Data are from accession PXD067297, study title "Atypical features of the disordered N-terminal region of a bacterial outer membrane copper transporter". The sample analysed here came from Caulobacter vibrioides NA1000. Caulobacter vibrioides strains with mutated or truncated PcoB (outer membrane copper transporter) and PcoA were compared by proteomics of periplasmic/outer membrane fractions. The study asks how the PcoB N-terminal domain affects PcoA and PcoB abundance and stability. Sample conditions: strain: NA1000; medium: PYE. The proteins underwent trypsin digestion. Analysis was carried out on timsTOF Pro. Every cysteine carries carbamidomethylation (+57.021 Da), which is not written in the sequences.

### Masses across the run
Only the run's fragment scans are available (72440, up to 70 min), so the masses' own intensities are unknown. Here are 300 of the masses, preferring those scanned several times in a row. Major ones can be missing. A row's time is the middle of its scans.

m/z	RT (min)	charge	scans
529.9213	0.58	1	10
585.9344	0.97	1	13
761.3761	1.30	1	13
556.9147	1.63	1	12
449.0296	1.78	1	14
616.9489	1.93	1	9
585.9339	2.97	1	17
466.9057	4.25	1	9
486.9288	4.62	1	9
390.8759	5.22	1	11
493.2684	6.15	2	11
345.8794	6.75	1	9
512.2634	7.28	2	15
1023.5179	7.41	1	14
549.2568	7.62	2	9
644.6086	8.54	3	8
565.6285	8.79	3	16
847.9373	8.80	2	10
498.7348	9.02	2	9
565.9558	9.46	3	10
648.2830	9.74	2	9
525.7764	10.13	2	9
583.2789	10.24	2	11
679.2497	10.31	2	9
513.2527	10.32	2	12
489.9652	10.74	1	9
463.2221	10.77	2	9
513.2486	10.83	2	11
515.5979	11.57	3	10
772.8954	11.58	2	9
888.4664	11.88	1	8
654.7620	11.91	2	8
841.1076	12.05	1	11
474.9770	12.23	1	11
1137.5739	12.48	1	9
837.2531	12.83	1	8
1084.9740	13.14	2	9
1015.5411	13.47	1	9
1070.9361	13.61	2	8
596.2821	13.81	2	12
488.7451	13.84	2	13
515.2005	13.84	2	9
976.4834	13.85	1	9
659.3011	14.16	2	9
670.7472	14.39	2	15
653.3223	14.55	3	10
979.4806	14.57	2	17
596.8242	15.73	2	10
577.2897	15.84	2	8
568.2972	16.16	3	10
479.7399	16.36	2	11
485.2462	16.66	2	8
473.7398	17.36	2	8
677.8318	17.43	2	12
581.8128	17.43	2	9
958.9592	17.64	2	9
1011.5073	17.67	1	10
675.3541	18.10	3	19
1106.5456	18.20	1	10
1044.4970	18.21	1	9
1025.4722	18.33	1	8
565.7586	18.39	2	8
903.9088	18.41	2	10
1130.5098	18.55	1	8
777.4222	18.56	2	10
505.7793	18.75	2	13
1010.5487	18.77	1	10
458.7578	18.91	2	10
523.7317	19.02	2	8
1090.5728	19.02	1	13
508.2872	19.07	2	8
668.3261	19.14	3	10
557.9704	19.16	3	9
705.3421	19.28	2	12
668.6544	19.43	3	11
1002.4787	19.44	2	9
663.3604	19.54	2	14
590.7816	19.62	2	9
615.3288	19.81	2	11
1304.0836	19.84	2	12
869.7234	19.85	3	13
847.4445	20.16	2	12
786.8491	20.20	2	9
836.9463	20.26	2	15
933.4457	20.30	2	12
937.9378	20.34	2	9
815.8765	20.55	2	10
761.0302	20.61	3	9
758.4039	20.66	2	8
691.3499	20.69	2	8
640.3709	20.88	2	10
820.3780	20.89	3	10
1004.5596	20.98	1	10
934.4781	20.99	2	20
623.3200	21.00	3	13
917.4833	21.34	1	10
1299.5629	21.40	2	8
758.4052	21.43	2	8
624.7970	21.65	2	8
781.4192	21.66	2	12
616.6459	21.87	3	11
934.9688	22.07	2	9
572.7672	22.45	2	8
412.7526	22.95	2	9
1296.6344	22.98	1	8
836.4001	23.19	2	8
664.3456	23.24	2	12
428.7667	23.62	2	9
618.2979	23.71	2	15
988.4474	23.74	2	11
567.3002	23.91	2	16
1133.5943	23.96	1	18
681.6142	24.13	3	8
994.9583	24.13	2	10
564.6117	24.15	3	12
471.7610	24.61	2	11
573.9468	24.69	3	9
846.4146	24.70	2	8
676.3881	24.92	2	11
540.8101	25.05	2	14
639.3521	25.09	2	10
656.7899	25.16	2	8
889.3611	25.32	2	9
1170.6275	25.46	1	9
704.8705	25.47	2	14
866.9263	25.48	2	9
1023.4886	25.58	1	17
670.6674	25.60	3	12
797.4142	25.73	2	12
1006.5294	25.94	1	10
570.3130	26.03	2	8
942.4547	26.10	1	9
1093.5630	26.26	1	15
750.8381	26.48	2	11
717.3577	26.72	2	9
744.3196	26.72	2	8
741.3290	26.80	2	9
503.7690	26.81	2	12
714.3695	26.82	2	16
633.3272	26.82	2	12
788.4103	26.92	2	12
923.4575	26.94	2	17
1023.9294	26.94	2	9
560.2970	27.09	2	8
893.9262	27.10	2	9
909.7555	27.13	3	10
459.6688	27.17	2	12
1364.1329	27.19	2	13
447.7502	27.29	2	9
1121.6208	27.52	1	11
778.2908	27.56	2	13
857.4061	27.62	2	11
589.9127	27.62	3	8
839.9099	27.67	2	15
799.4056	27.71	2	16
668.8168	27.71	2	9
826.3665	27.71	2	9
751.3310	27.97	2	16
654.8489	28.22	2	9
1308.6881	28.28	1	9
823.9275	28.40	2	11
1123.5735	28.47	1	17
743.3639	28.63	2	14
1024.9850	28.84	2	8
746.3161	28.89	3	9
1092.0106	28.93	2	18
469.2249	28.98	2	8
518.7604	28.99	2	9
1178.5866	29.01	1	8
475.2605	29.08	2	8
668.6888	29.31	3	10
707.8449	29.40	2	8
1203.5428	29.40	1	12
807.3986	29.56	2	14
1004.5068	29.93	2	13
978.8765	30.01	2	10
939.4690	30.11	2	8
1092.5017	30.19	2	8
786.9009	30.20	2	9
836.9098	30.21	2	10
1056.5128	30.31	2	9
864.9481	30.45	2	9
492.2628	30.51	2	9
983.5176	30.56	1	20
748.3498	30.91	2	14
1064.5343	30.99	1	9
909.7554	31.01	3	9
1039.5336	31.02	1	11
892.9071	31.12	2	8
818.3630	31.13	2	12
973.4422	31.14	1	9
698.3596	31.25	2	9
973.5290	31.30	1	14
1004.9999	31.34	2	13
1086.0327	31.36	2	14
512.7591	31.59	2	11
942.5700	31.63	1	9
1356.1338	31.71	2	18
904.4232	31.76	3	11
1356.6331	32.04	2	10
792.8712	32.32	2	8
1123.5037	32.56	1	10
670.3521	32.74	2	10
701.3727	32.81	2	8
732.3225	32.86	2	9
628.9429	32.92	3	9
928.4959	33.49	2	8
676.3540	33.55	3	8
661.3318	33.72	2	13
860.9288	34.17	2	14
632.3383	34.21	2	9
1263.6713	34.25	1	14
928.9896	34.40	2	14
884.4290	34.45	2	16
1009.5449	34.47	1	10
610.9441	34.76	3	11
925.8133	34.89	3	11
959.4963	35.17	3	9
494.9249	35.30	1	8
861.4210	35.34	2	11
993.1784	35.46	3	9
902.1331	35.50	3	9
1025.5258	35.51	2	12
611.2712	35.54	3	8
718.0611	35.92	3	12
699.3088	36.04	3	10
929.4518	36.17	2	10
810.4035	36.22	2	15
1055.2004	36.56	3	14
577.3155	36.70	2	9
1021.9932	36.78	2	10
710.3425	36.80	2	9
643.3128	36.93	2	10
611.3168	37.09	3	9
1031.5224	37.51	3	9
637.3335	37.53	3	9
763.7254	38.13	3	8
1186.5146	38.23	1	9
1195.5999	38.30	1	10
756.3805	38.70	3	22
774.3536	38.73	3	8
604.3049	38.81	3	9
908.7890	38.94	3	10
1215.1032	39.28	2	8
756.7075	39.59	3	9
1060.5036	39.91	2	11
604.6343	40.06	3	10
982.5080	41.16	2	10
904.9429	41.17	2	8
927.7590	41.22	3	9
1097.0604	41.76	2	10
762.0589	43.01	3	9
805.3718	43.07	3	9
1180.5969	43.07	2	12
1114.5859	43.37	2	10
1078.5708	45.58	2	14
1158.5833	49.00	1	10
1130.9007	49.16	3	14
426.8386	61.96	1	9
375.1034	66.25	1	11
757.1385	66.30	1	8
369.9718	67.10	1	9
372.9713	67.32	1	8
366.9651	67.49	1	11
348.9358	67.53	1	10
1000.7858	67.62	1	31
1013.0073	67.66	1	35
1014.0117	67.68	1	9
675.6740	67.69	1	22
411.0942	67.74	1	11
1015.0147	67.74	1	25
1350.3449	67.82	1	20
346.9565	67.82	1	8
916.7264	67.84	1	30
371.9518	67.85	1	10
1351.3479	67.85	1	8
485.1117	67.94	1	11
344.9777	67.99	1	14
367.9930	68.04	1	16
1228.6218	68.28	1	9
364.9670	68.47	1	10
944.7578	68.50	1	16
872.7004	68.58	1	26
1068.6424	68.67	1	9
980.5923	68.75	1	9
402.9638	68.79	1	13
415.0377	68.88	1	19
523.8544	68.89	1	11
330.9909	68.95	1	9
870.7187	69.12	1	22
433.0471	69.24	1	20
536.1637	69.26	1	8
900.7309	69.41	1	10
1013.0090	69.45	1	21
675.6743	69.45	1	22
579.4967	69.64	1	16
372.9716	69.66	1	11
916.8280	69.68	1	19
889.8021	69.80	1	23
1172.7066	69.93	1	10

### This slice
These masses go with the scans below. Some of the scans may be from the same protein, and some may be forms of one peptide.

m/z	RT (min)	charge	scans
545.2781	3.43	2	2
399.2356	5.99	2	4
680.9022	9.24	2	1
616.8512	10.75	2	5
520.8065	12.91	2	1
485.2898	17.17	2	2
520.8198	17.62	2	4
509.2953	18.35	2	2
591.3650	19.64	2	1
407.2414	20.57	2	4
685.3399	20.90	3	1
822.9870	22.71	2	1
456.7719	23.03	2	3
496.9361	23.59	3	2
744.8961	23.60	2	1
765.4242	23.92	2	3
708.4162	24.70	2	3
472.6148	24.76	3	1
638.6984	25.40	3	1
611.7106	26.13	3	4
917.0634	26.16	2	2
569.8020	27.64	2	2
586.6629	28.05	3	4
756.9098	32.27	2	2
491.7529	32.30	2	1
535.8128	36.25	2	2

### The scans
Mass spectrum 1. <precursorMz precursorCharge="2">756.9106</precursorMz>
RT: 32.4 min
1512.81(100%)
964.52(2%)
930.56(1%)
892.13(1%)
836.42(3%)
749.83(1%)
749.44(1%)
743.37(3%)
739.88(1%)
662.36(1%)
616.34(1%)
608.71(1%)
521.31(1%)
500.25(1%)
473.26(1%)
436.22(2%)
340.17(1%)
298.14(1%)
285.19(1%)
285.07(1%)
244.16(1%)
Fragment matches: b5+ = 436.22 | y11++ = 616.34 | y7+ = 836.42 | y8+ = 964.52 | p+ = 1512.81
First choice: (pyro)-QVAGPIKGELAQYR
Posterior probability: 90%
From: ATP synthase subunit alpha (atpA, B8H5I2)

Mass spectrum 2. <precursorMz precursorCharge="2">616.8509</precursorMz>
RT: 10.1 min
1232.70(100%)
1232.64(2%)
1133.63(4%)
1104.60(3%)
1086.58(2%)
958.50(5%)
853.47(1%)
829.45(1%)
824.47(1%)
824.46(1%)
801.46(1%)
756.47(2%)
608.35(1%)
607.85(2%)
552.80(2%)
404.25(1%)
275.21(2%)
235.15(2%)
Fragment matches: y2+ = 275.21 | y3+ = 404.25 | p-H2O++ = 607.85 | p-NH3++ = 608.35 | y6+ = 756.47 | a7+ = 801.46 | b7+ = 829.45 | y7-H2O+ = 853.47 | b8+ = 958.50 | b9+ = 1086.58 | y9+ = 1133.63 | p+ = 1232.70
First choice: VYVDRPVEKK
Posterior probability: 99%
From: Articulin (CCNA_00711, A0A0H3C5D9)

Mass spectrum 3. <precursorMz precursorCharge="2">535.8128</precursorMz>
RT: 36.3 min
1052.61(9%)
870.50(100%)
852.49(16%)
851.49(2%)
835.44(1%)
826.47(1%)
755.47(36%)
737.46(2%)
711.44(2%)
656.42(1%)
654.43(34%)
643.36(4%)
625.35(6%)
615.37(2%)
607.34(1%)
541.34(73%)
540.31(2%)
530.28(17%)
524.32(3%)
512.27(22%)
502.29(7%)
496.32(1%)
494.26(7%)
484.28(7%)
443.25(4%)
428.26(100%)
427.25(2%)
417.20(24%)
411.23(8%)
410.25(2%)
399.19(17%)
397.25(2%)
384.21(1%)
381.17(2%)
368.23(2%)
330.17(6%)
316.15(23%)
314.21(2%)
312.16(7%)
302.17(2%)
Fragment matches: int. IDT-H2O = 312.16 | b3+ = 316.15 | int. IDT = 330.17 | b4-H2O+ = 399.19 | y4-H2O+ = 410.25 | y4-NH3+ = 411.23 | b4+ = 417.20 | y4+ = 428.26 | int. IDTL = 443.25 | a5+ = 502.29 | b5-H2O+ = 512.27 | y5-NH3+ = 524.32 | b5+ = 530.28 | y5+ = 541.34 | a6+ = 615.37 | b6-H2O+ = 625.35 | b6+ = 643.36 | y6+ = 654.43 | y7-H2O+ = 737.46 | y7+ = 755.47 | y8-H2O+ = 852.49 | y8+ = 870.50
First choice: SIDTLIPVGR
Posterior probability: 99%
From: ATP synthase subunit alpha (atpA, B8H5I2)

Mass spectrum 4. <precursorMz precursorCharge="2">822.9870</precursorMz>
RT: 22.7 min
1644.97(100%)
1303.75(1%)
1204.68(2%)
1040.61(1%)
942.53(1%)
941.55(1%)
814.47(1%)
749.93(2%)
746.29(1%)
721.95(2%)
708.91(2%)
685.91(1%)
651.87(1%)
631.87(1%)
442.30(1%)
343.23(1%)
Fragment matches: b3+ = 343.23 | b4+ = 442.30 | y11++ = 651.87 | b13++ = 749.93 | p-NH3++ = 814.47 | y8+ = 941.55 | y9+ = 1040.61 | p+ = 1644.97
First choice: TKIVYVDRPVVVEK
Posterior probability: 90%
From: Articulin (CCNA_00711, A0A0H3C5D9)

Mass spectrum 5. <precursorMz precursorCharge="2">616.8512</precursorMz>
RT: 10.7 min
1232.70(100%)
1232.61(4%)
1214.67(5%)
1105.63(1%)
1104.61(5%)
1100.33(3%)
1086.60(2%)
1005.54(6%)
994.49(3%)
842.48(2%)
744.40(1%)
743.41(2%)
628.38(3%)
Fragment matches: y5+ = 628.38 | y6+ = 743.41 | b6-NH3+ = 744.40 | y7+ = 842.48 | y8+ = 1005.54 | b9+ = 1086.60 | y9+ = 1104.61 | p+ = 1232.70
First choice: KVYVDRPVEK
Posterior probability: 99%
From: Articulin (CCNA_00711, A0A0H3C5D9)

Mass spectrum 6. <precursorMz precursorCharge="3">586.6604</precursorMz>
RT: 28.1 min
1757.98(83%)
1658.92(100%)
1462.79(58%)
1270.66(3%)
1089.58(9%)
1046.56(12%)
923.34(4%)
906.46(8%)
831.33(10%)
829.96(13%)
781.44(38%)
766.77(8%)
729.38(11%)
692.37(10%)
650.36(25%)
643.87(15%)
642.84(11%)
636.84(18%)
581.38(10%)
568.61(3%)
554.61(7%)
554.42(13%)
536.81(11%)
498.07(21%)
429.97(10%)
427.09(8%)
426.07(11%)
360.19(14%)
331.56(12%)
Fragment matches: y11++ = 650.36 | y13++ = 781.44 | y14++ = 829.96 | b11+ = 1270.66 | y12+ = 1462.79 | y14+ = 1658.92 | p+ = 1757.98
First choice: VPVYIDRPTTQIVEK
Posterior probability: 90%
From: Articulin (CCNA_00711, A0A0H3C5D9)

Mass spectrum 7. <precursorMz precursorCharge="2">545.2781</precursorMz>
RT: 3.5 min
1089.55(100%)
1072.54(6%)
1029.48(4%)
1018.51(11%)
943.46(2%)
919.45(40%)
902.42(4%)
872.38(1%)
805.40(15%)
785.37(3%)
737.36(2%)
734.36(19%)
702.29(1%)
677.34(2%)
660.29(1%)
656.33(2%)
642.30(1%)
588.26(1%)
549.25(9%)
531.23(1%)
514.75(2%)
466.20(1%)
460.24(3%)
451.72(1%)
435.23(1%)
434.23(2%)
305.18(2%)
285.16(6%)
Fragment matches: b3+ = 285.16 | y3+ = 305.18 | y4+ = 434.23 | y9-NH3++ = 451.72 | y5-H2O+ = 531.23 | y5+ = 549.25 | b7+ = 656.33 | y6+ = 677.34 | y7+ = 734.36 | b8+ = 785.37 | y8+ = 805.40 | y9-NH3+ = 902.42 | y9+ = 919.45 | b10+ = 943.46 | y10+ = 1018.51 | p+ = 1089.55
First choice: AVNAGKDESAK
Posterior probability: 99%
From: ATP synthase subunit alpha (atpA, B8H5I2)

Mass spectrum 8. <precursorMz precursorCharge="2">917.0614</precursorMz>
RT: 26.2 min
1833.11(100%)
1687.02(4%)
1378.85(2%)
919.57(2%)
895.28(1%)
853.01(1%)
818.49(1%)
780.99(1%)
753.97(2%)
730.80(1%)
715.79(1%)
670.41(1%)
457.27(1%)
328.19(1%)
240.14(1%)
Fragment matches: b3+ = 328.19 | y4-NH3+ = 457.27 | y6+ = 670.41 | b15+ = 1687.02 | p+ = 1833.11
First choice: VVEKPVIIERPVVVEK
Posterior probability: 60%
From: Articulin (CCNA_00711, A0A0H3C5D9), if the peptide is right

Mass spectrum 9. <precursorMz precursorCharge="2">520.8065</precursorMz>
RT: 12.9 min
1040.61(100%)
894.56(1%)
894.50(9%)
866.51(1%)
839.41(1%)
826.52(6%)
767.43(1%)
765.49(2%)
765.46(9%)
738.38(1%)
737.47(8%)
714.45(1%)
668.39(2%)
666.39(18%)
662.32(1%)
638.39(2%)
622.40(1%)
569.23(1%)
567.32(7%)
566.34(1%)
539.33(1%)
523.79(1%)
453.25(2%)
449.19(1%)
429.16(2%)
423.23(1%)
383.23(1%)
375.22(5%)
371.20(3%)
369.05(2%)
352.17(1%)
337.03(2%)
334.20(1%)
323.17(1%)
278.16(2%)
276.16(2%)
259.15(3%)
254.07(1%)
Fragment matches: y2+ = 276.16 | b3+ = 371.20 | y3+ = 375.22 | b7++ = 383.23 | a5+ = 539.33 | b5+ = 567.32 | b6+ = 666.39 | b7+ = 765.46 | y7+ = 826.52 | a8+ = 866.51 | b8+ = 894.50 | p+ = 1040.61
First choice: VDRPVVVEK
Posterior probability: 99%
From: Articulin (CCNA_00711, A0A0H3C5D9)

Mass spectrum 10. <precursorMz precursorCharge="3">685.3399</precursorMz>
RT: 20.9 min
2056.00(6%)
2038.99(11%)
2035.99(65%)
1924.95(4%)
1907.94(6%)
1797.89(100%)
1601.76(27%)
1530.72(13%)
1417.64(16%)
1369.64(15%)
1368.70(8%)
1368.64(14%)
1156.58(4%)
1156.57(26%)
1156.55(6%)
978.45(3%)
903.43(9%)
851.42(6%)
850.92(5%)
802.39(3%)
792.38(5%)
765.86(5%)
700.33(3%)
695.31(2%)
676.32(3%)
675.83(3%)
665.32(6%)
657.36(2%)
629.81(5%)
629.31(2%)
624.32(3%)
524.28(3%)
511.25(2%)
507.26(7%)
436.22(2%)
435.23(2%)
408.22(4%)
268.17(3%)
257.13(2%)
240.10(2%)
Fragment matches: b2-NH3+ = 240.10 | b2+ = 257.13 | int. PVA = 268.17 | b4-NH3+ = 436.22 | b5-NH3+ = 507.26 | b5+ = 524.28 | y12++ = 629.31 | y6+ = 665.32 | y13-H2O++ = 700.33 | y14++ = 765.86 | y15-H2O++ = 792.38 | y7+ = 802.39 | y16++ = 850.92 | y16++ iso1 = 851.42 | y8+ = 903.43 | y11+ = 1156.57 | y13+ = 1417.64 | y14+ = 1530.72 | y15+ = 1601.76 | y17+ = 1797.89 | y18-H2O+ = 1907.94
First choice: QQPVALCTPGVTHTSSSQR
Posterior probability: 75%

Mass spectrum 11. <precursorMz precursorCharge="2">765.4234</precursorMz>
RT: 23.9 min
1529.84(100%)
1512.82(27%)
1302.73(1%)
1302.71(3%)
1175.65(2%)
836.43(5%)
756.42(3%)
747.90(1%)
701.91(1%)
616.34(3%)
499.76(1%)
Fragment matches: y11++ = 616.34 | p-H2O++ = 756.42 | y7+ = 836.43 | b12-NH3+ = 1175.65 | y12+ = 1302.71 | p+ = 1529.84
First choice: QVAGPIKGELAQYR
Posterior probability: 60%
From: ATP synthase subunit alpha (atpA, B8H5I2), if the peptide is right

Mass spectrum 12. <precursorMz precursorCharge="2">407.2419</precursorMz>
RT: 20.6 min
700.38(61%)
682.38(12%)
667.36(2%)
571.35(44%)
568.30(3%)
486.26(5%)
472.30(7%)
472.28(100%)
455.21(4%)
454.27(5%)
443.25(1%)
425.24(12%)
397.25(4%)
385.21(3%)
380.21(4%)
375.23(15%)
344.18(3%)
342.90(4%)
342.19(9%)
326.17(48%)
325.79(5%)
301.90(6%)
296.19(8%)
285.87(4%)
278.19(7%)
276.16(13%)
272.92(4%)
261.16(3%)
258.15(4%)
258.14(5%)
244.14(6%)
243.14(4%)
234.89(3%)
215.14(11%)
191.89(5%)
Fragment matches: b2+ = 243.14 | y2-H2O+ = 258.14 | y2+ = 276.16 | int. EVP = 326.17 | y3+ = 375.23 | int. EVPV = 425.24 | y4-H2O+ = 454.27 | y4+ = 472.28 | y5+ = 571.35 | b6+ = 667.36 | y6-H2O+ = 682.38 | y6+ = 700.38
First choice: IEVPVEK
Posterior probability: 90%
From: Articulin (CCNA_00711, A0A0H3C5D9)

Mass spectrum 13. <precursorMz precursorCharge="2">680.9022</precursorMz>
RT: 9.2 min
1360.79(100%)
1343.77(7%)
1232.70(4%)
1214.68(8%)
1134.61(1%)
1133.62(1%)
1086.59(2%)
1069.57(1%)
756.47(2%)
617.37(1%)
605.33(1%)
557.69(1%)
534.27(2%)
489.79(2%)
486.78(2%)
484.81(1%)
Compared with scan 5, the neutral mass is about 128.10 Da heavier. Shared peaks include that scan's b9+. Shifted by that mass: that scan's y5+ to 756.47 (y6+ here), y8+ to 1133.62 (y9+ here), y9+ to 1232.70 (y10+ here).
Fragment matches: b5+ = 605.33 | y6+ = 756.47 | b9-NH3+ = 1069.57 | b9+ = 1086.59 | y9+ = 1133.62 | b10+ = 1214.68 | y10+ = 1232.70 | p+ = 1360.79
First choice: KVYVDRPVEKK
Posterior probability: 90%
From: Articulin (CCNA_00711, A0A0H3C5D9)

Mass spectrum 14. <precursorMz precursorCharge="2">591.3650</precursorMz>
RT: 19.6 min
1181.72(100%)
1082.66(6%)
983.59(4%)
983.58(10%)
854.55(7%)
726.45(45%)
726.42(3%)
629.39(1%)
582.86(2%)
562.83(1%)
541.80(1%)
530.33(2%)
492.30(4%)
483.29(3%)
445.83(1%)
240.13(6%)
Fragment matches: y8-H2O++ = 483.29 | y8++ = 492.30 | y4+ = 530.33 | p-NH3++ = 582.86 | y5+ = 629.39 | y6+ = 726.45 | y7+ = 854.55 | y8+ = 983.59 | y9+ = 1082.66 | p+ = 1181.72
First choice: VVEKPVIIER
Posterior probability: 99%
From: Articulin (CCNA_00711, A0A0H3C5D9)

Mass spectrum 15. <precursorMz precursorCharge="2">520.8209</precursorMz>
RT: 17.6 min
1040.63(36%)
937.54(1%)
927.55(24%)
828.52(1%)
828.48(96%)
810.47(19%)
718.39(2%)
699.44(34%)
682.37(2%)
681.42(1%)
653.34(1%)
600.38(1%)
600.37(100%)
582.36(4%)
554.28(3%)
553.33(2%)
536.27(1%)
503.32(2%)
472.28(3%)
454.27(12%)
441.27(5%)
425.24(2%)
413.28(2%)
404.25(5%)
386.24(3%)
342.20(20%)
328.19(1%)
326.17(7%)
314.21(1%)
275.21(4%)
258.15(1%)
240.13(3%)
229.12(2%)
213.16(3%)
Fragment matches: b2+ = 213.16 | y2+ = 275.21 | a3+ = 314.21 | int. EVP = 326.17 | int. VEV = 328.19 | b3+ = 342.20 | y3-H2O+ = 386.24 | y3+ = 404.25 | a4+ = 413.28 | int. VEVP = 425.24 | b4+ = 441.27 | int. PVEK = 454.27 | y4+ = 503.32 | y5-H2O+ = 582.36 | y5+ = 600.37 | y6-H2O+ = 681.42 | y6+ = 699.44 | y7-H2O+ = 810.47 | y7+ = 828.48 | y8+ = 927.55 | p+ = 1040.63
First choice: LVEVPVEKK
Posterior probability: 99%
From: Articulin (CCNA_00711, A0A0H3C5D9)

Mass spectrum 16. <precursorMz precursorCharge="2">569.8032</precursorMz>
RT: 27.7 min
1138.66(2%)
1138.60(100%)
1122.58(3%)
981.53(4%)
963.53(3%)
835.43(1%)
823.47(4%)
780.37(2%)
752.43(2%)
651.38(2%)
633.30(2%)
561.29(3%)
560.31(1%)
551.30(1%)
Fragment matches: p-NH3++ = 561.29 | b5+ = 633.30 | b6+ = 780.37 | y7+ = 835.43 | p+ = 1138.60
First choice: RFEAEFLAR
Posterior probability: 90%
From: ATP synthase subunit alpha (atpA, B8H5I2)

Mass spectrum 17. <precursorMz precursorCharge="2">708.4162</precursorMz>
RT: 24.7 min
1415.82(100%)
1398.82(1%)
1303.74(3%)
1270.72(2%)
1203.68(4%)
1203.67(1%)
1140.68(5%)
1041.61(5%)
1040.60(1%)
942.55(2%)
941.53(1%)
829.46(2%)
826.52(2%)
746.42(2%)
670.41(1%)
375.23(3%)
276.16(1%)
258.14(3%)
Against scan 9, the neutral mass is about 375.22 Da heavier. Shared peaks include that scan's y2+, y3+ and y7+. Shifted by that mass: that scan's b3+ to 746.42 (b6+ here), b5+ to 942.55 (b8+ here), b6+ to 1041.61 (b9+ here), b7+ to 1140.68 (b10+ here).
Fragment matches: y2-H2O+ = 258.14 | y2+ = 276.16 | y3+ = 375.23 | y6+ = 670.41 | b6+ = 746.42 | y7+ = 826.52 | y8+ = 941.53 | b8+ = 942.55 | y9+ = 1040.60 | b9+ = 1041.61 | b10+ = 1140.68 | y10+ = 1203.68 | p+ = 1415.82
First choice: IVYVDRPVVVEK
Posterior probability: 99%
From: Articulin (CCNA_00711, A0A0H3C5D9)

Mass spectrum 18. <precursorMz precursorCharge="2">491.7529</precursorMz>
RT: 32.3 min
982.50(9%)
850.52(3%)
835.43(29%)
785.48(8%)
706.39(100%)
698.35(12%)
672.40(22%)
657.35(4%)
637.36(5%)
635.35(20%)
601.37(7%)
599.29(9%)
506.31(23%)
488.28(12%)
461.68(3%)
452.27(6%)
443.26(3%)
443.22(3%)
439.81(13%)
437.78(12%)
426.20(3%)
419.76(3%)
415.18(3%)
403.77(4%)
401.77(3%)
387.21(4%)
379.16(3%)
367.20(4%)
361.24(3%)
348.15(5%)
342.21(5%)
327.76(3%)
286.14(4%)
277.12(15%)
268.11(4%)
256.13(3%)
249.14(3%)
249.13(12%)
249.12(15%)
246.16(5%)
Fragment matches: y2+ = 246.16 | a2+ = 249.12 | b2+ = 277.12 | y3-NH3+ = 342.21 | b3+ = 348.15 | y4+ = 506.31 | y5+ = 635.35 | y6+ = 706.39 | y7+ = 835.43 | p+ = 982.50
First choice: FEAEFLAR
Posterior probability: 99%
From: ATP synthase subunit alpha (atpA, B8H5I2)

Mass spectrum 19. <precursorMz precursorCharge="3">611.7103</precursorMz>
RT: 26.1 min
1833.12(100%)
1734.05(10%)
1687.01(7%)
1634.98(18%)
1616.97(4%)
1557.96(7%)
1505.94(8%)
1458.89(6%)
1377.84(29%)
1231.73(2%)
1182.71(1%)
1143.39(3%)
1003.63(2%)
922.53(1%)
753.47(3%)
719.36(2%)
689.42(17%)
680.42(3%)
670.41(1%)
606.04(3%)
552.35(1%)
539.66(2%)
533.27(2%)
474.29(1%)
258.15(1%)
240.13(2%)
Relative to scan 14, this peptide measures about 651.39 Da heavier. Shifted by that mass: that scan's y6+ to 1377.84 (y12+ here), y7+ to 1505.94 (y13+ here), y8+ to 1634.98 (y14+ here), y9+ to 1734.05 (y15+ here).
Fragment matches: y2-H2O+ = 258.15 | y4+ = 474.29 | y6+ = 670.41 | b12++ = 680.42 | y12++ = 689.42 | y13++ = 753.47 | y12+ = 1377.84 | b13+ = 1458.89 | y13+ = 1505.94 | b14+ = 1557.96 | y14-H2O+ = 1616.97 | y14+ = 1634.98 | b15+ = 1687.01 | y15+ = 1734.05 | p+ = 1833.12
First choice: VVEKPVIIERPVVVEK
Posterior probability: 99%
From: Articulin (CCNA_00711, A0A0H3C5D9)

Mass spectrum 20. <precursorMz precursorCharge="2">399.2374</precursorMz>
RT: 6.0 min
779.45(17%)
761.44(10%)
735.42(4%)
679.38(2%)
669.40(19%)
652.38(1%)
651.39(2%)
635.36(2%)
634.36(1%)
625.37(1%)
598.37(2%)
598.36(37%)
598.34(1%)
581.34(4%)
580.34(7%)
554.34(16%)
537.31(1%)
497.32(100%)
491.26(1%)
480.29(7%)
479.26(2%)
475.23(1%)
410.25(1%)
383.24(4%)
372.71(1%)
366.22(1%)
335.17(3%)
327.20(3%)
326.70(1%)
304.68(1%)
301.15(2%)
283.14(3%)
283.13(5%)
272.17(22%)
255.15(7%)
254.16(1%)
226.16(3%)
Fragment matches: int. PK = 226.16 | y2-NH3+ = 255.15 | y2+ = 272.17 | b3-H2O+ = 283.14 | b3+ = 301.15 | int. TPK = 327.20 | y3-NH3+ = 383.24 | y4-NH3+ = 480.29 | y4+ = 497.32 | y5-NH3+ = 581.34 | y5+ = 598.36 | y6-H2O+ = 651.39 | y6-NH3+ = 652.38 | y6+ = 669.40
First choice: QATPKPR
Posterior probability: 90%
From: Articulin (CCNA_00711, A0A0H3C5D9)

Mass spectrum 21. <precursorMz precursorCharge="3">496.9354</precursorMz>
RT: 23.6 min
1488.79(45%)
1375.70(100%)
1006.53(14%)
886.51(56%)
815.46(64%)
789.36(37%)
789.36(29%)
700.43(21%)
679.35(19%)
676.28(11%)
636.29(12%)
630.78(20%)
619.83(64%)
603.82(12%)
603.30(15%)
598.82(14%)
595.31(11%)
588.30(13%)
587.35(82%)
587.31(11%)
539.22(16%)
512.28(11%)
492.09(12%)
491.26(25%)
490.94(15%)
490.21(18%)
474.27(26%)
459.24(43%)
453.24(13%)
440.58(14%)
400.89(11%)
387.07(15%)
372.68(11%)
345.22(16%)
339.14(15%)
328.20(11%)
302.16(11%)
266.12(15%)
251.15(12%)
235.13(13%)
Fragment matches: b2+ = 251.15 | int. QH = 266.12 | b5++ = 302.16 | y3-NH3+ = 328.20 | y3+ = 345.22 | y12+++ = 459.24 | y4+ = 474.27 | int. HSQH = 490.21 | p-H2O+++ = 490.94 | p-NH3+++ = 491.26 | y9++ = 512.28 | y5+ = 587.35 | b5+ = 603.30 | y11++ = 619.83 | y12-H2O++ = 679.35 | y6+ = 700.43 | b7+ = 789.36 | y7+ = 815.46 | y8+ = 886.51 | y9-NH3+ = 1006.53 | y12+ = 1375.70 | p+ = 1488.79
First choice: LHSQHADLLEGIR
Posterior probability: 99%
From: ATP synthase subunit alpha (atpA, B8H5I2)

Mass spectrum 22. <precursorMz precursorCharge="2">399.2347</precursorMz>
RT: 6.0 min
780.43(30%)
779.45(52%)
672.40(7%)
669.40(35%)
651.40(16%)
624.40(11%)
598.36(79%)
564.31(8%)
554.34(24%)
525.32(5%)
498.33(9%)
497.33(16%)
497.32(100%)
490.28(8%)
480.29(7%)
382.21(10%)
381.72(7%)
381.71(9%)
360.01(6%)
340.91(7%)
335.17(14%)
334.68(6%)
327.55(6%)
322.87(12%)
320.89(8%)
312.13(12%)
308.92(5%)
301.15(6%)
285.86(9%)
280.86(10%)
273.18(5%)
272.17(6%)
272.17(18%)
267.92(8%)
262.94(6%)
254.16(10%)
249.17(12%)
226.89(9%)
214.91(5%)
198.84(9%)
Same precursor as scan 20 and at about the same time. The peaks in common include scan 20's b3+, y2+, y4+, y5+ and y6+.
Fragment matches: y4++ = 249.17 | y2+ = 272.17 | b3+ = 301.15 | y4-NH3+ = 480.29 | y4+ = 497.32 | y5+ = 598.36 | y6-H2O+ = 651.40 | y6+ = 669.40
First choice: QATPKPR
Posterior probability: 90%
From: Articulin (CCNA_00711, A0A0H3C5D9)

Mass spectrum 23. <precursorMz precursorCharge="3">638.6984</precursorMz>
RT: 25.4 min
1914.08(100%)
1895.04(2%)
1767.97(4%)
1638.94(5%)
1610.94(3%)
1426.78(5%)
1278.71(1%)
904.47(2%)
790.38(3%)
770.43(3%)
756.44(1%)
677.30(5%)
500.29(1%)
Fragment matches: b8++ = 500.29 | b13++ = 770.43 | b12+ = 1426.78 | a14+ = 1610.94 | b14+ = 1638.94 | b15+ = 1767.97 | p+ = 1914.08
First choice: RVPVYIDRPTTQIVEK
Posterior probability: 90%
From: Articulin (CCNA_00711, A0A0H3C5D9)

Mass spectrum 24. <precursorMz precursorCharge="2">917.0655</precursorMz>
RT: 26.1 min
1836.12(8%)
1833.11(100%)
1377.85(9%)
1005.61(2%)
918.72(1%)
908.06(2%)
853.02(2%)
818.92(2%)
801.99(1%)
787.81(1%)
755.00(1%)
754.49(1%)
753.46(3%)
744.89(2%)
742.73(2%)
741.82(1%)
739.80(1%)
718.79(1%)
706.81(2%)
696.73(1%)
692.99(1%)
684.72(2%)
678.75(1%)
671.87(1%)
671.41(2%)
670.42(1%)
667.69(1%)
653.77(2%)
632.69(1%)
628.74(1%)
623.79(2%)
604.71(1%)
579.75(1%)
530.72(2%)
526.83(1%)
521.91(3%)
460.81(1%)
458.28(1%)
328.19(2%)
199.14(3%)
The same neutral mass as scan 19, at another charge and at about the same time. The peaks in common include that scan's y6+, y12+ and y13++.
Fragment matches: b2+ = 199.14 | b3+ = 328.19 | y6+ = 670.42 | b12-H2O++ = 671.41 | y13++ = 753.46 | p-H2O++ = 908.06 | y12+ = 1377.85 | p+ = 1833.11
First choice: VVEKPVIIERPVVVEK
Posterior probability: 90%
From: Articulin (CCNA_00711, A0A0H3C5D9)

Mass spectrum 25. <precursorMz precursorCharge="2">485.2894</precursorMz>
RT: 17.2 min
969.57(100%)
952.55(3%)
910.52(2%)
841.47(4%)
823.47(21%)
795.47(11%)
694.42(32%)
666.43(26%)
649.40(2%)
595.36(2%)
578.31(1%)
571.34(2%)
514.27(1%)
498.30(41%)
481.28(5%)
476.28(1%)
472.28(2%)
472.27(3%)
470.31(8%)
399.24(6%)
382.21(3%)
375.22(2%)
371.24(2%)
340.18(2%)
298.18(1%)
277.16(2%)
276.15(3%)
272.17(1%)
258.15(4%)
Compared with scan 12, this peptide measures about 156.10 Da heavier. Recurring here: that scan's y2+, y3+, y4+ and y5+. Shifted by that mass: that scan's b2+ to 399.24 (b3+ here), b6+ to 823.47 (b7+ here).
Fragment matches: y2-H2O+ = 258.15 | y2+ = 276.15 | b5++ = 298.18 | a3+ = 371.24 | y3+ = 375.22 | b3-NH3+ = 382.21 | b3+ = 399.24 | a4+ = 470.31 | y4+ = 472.27 | p-H2O++ = 476.28 | b4-NH3+ = 481.28 | b4+ = 498.30 | y5+ = 571.34 | b5+ = 595.36 | a6+ = 666.43 | b6+ = 694.42 | y7-H2O+ = 795.47 | b7+ = 823.47 | p+ = 969.57
First choice: RIEVPVEK
Posterior probability: 99%
From: Articulin (CCNA_00711, A0A0H3C5D9)

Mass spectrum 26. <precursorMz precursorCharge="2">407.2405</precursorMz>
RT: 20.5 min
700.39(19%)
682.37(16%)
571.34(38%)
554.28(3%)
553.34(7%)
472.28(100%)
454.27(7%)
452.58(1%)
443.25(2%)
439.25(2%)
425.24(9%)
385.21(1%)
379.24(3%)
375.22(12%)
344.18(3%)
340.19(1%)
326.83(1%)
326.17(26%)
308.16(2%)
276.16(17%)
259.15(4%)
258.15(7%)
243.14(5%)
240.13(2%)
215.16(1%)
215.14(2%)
The same precursor as scan 12 and at about the same time. Shared peaks include that scan's b2+, y2+, y3+, y4+, y5+ and y6+.
Fragment matches: a2+ = 215.14 | b2+ = 243.14 | y2-H2O+ = 258.15 | y2+ = 276.16 | int. EVP-H2O = 308.16 | int. EVP = 326.17 | y3+ = 375.22 | int. EVPV = 425.24 | b4+ = 439.25 | y4-H2O+ = 454.27 | y4+ = 472.28 | y5-H2O+ = 553.34 | y5+ = 571.34 | y6-H2O+ = 682.37 | y6+ = 700.39
First choice: IEVPVEK
Posterior probability: 99%
From: Articulin (CCNA_00711, A0A0H3C5D9)

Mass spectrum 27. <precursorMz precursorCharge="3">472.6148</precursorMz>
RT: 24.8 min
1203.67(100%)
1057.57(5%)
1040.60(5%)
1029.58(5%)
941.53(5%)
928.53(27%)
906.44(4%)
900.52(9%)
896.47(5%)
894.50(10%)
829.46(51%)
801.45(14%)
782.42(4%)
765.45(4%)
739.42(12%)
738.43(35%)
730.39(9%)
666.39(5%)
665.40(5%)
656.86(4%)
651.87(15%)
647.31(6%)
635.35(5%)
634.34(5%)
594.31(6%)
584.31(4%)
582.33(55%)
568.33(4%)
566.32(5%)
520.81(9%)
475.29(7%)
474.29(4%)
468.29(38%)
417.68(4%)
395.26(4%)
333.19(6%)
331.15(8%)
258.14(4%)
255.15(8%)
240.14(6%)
The same neutral mass as scan 17, at another charge and at about the same time. The peaks in common include scan 17's y8+, y9+ and y10+.
Fragment matches: y2-H2O+ = 258.14 | y4+ = 474.29 | b4+ = 475.29 | y9++ = 520.81 | y11++ = 651.87 | y8+ = 941.53 | y9+ = 1040.60 | y10+ = 1203.67
First choice: IVYVDRPVVVEK
Posterior probability: 90%
From: Articulin (CCNA_00711, A0A0H3C5D9)

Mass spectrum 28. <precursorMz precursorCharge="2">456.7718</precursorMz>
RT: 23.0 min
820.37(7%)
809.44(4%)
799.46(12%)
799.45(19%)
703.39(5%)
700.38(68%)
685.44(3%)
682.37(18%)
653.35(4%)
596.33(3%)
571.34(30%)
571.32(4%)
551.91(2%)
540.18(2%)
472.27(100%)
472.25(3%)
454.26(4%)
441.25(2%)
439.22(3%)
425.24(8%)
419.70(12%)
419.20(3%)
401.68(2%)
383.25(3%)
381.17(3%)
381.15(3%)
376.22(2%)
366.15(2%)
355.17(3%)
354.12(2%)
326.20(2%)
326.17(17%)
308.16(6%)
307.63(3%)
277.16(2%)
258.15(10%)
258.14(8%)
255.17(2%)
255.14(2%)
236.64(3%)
Relative to scan 15, the neutral mass is about 128.10 Da lighter. Shifted by that mass: scan 15's y5+ to 472.27 (y4+ here), y6+ to 571.34 (y5+ here), y7+ to 700.38 (y6+ here), y8+ to 799.45 (y7+ here).
Fragment matches: y4++ = 236.64 | y2-H2O+ = 258.14 | int. EVP = 326.17 | int. VEVP = 425.24 | y4-H2O+ = 454.26 | y4+ = 472.27 | y5+ = 571.34 | y6-H2O+ = 682.37 | y6+ = 700.38 | y7+ = 799.45
First choice: LVEVPVEK
Posterior probability: 99%
From: Articulin (CCNA_00711, A0A0H3C5D9)

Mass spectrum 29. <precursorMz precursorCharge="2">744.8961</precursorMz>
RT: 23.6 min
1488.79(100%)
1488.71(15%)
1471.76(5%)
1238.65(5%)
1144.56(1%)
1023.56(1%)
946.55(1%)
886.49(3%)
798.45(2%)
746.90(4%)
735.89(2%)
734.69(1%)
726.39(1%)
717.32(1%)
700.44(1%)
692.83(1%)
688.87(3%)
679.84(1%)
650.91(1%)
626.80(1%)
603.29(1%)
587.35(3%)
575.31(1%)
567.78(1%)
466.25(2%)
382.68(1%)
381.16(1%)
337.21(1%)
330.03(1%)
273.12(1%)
Same neutral mass as scan 21, at another charge and at about the same time. Shared peaks include that scan's b5+, y5+, y6+ and y8+.
Fragment matches: b4+ = 466.25 | a5+ = 575.31 | y5+ = 587.35 | b5+ = 603.29 | y12-NH3++ = 679.84 | y6+ = 700.44 | p-H2O++ = 735.89 | y7-NH3+ = 798.45 | y8+ = 886.49 | y9+ = 1023.56 | b10+ = 1144.56 | y11+ = 1238.65 | p+ = 1488.79
First choice: LHSQHADLLEGIR
Posterior probability: 90%
From: ATP synthase subunit alpha (atpA, B8H5I2)

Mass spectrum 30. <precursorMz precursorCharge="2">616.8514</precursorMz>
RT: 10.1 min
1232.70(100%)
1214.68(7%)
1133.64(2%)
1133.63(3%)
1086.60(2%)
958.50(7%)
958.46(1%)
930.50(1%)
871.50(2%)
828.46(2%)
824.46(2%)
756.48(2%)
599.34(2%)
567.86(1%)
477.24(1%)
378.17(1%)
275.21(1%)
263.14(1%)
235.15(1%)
The same precursor as scan 2 and at about the same time. The peaks in common include scan 2's b8+, b9+, y2+, y6+ and y9+.
Fragment matches: a2+ = 235.15 | b2+ = 263.14 | y2+ = 275.21 | b4+ = 477.24 | y6+ = 756.48 | y7+ = 871.50 | a8+ = 930.50 | b8+ = 958.50 | b9+ = 1086.60 | y9+ = 1133.63 | p+ = 1232.70
First choice: VYVDRPVEKK
Posterior probability: 90%
From: Articulin (CCNA_00711, A0A0H3C5D9)

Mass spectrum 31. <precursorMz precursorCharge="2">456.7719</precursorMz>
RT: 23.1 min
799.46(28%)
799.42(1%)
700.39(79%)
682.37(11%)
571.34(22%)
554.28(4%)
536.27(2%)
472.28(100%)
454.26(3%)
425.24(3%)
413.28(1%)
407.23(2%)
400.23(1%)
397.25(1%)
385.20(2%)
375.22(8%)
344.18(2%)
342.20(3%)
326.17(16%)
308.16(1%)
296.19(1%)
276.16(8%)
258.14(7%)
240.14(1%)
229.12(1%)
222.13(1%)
Same precursor as scan 28 and at about the same time. Recurring here: that scan's y4+, y5+, y6+ and y7+.
Fragment matches: int. VE = 229.12 | y2-H2O+ = 258.14 | y2+ = 276.16 | int. EVP = 326.17 | b3+ = 342.20 | y3+ = 375.22 | y7++ = 400.23 | int. VEVP = 425.24 | y4-H2O+ = 454.26 | y4+ = 472.28 | y5+ = 571.34 | y6-H2O+ = 682.37 | y6+ = 700.39 | y7+ = 799.46
First choice: LVEVPVEK
Posterior probability: 99%
From: Articulin (CCNA_00711, A0A0H3C5D9)

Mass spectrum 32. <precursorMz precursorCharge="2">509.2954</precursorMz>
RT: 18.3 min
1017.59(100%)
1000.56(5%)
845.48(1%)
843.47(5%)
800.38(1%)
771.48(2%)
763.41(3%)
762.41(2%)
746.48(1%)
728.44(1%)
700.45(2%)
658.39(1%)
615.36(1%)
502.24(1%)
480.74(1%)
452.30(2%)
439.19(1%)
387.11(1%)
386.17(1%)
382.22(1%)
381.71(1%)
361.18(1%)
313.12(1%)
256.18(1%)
Fragment matches: b2+ = 256.18 | y6++ = 381.71 | b4+ = 452.30 | b5+ = 615.36 | b6+ = 728.44 | y6+ = 762.41 | b7+ = 843.47 | p+ = 1017.59
First choice: RVPVYIDR
Posterior probability: 85%
From: Articulin (CCNA_00711, A0A0H3C5D9)

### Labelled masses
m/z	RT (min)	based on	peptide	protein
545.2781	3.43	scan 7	AVNAGKDESAK	atpA
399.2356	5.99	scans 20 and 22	QATPKPR	Articulin (A0A0H3C5D9)
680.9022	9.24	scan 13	KVYVDRPVEKK	Articulin (A0A0H3C5D9)
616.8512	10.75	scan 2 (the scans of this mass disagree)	VYVDRPVEKK	Articulin (A0A0H3C5D9)
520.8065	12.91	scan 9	VDRPVVVEK	Articulin (A0A0H3C5D9)
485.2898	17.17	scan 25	RIEVPVEK	Articulin (A0A0H3C5D9)
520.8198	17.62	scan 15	LVEVPVEKK	Articulin (A0A0H3C5D9)
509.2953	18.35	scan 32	RVPVYIDR	Articulin (A0A0H3C5D9)
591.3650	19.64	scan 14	VVEKPVIIER	Articulin (A0A0H3C5D9)
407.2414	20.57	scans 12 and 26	IEVPVEK	Articulin (A0A0H3C5D9)
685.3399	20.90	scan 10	QQPVALCTPGVTHTSSSQR (uncertain)	-
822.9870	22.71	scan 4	TKIVYVDRPVVVEK	Articulin (A0A0H3C5D9)
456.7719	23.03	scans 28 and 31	LVEVPVEK	Articulin (A0A0H3C5D9)
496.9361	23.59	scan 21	LHSQHADLLEGIR	atpA
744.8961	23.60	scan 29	LHSQHADLLEGIR	atpA
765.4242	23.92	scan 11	QVAGPIKGELAQYR (uncertain)	atpA, if the peptide is right
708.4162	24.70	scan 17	IVYVDRPVVVEK	Articulin (A0A0H3C5D9)
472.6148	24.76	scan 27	IVYVDRPVVVEK	Articulin (A0A0H3C5D9)
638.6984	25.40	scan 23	RVPVYIDRPTTQIVEK	Articulin (A0A0H3C5D9)
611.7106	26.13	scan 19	VVEKPVIIERPVVVEK	Articulin (A0A0H3C5D9)
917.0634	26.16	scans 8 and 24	VVEKPVIIERPVVVEK	Articulin (A0A0H3C5D9)
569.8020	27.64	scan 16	RFEAEFLAR	atpA
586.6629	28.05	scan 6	VPVYIDRPTTQIVEK	Articulin (A0A0H3C5D9)
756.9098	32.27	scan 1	(pyro)-QVAGPIKGELAQYR	atpA
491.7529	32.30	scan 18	FEAEFLAR	atpA
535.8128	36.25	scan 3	SIDTLIPVGR	atpA

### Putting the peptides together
- Scans 1, 3, 7, 16, 18, 21 and 29: 6 peptides of ATP synthase subunit alpha (atpA, B8H5I2). These scans cover residues 153-162, 189-199, 386-399 and 464-485 of its 510 residues. Scan 11 may belong here too.
- Scans 2, 4, 5, 6, 9, 12, 13, 14, 15, 17, 19, 20, 22, 23, 24, 25, 26, 27, 28, 30, 31 and 32: 16 peptides of Articulin (CCNA_00711, A0A0H3C5D9). These scans cover residues 42-121 of its 366 residues. Scan 8 may belong here too.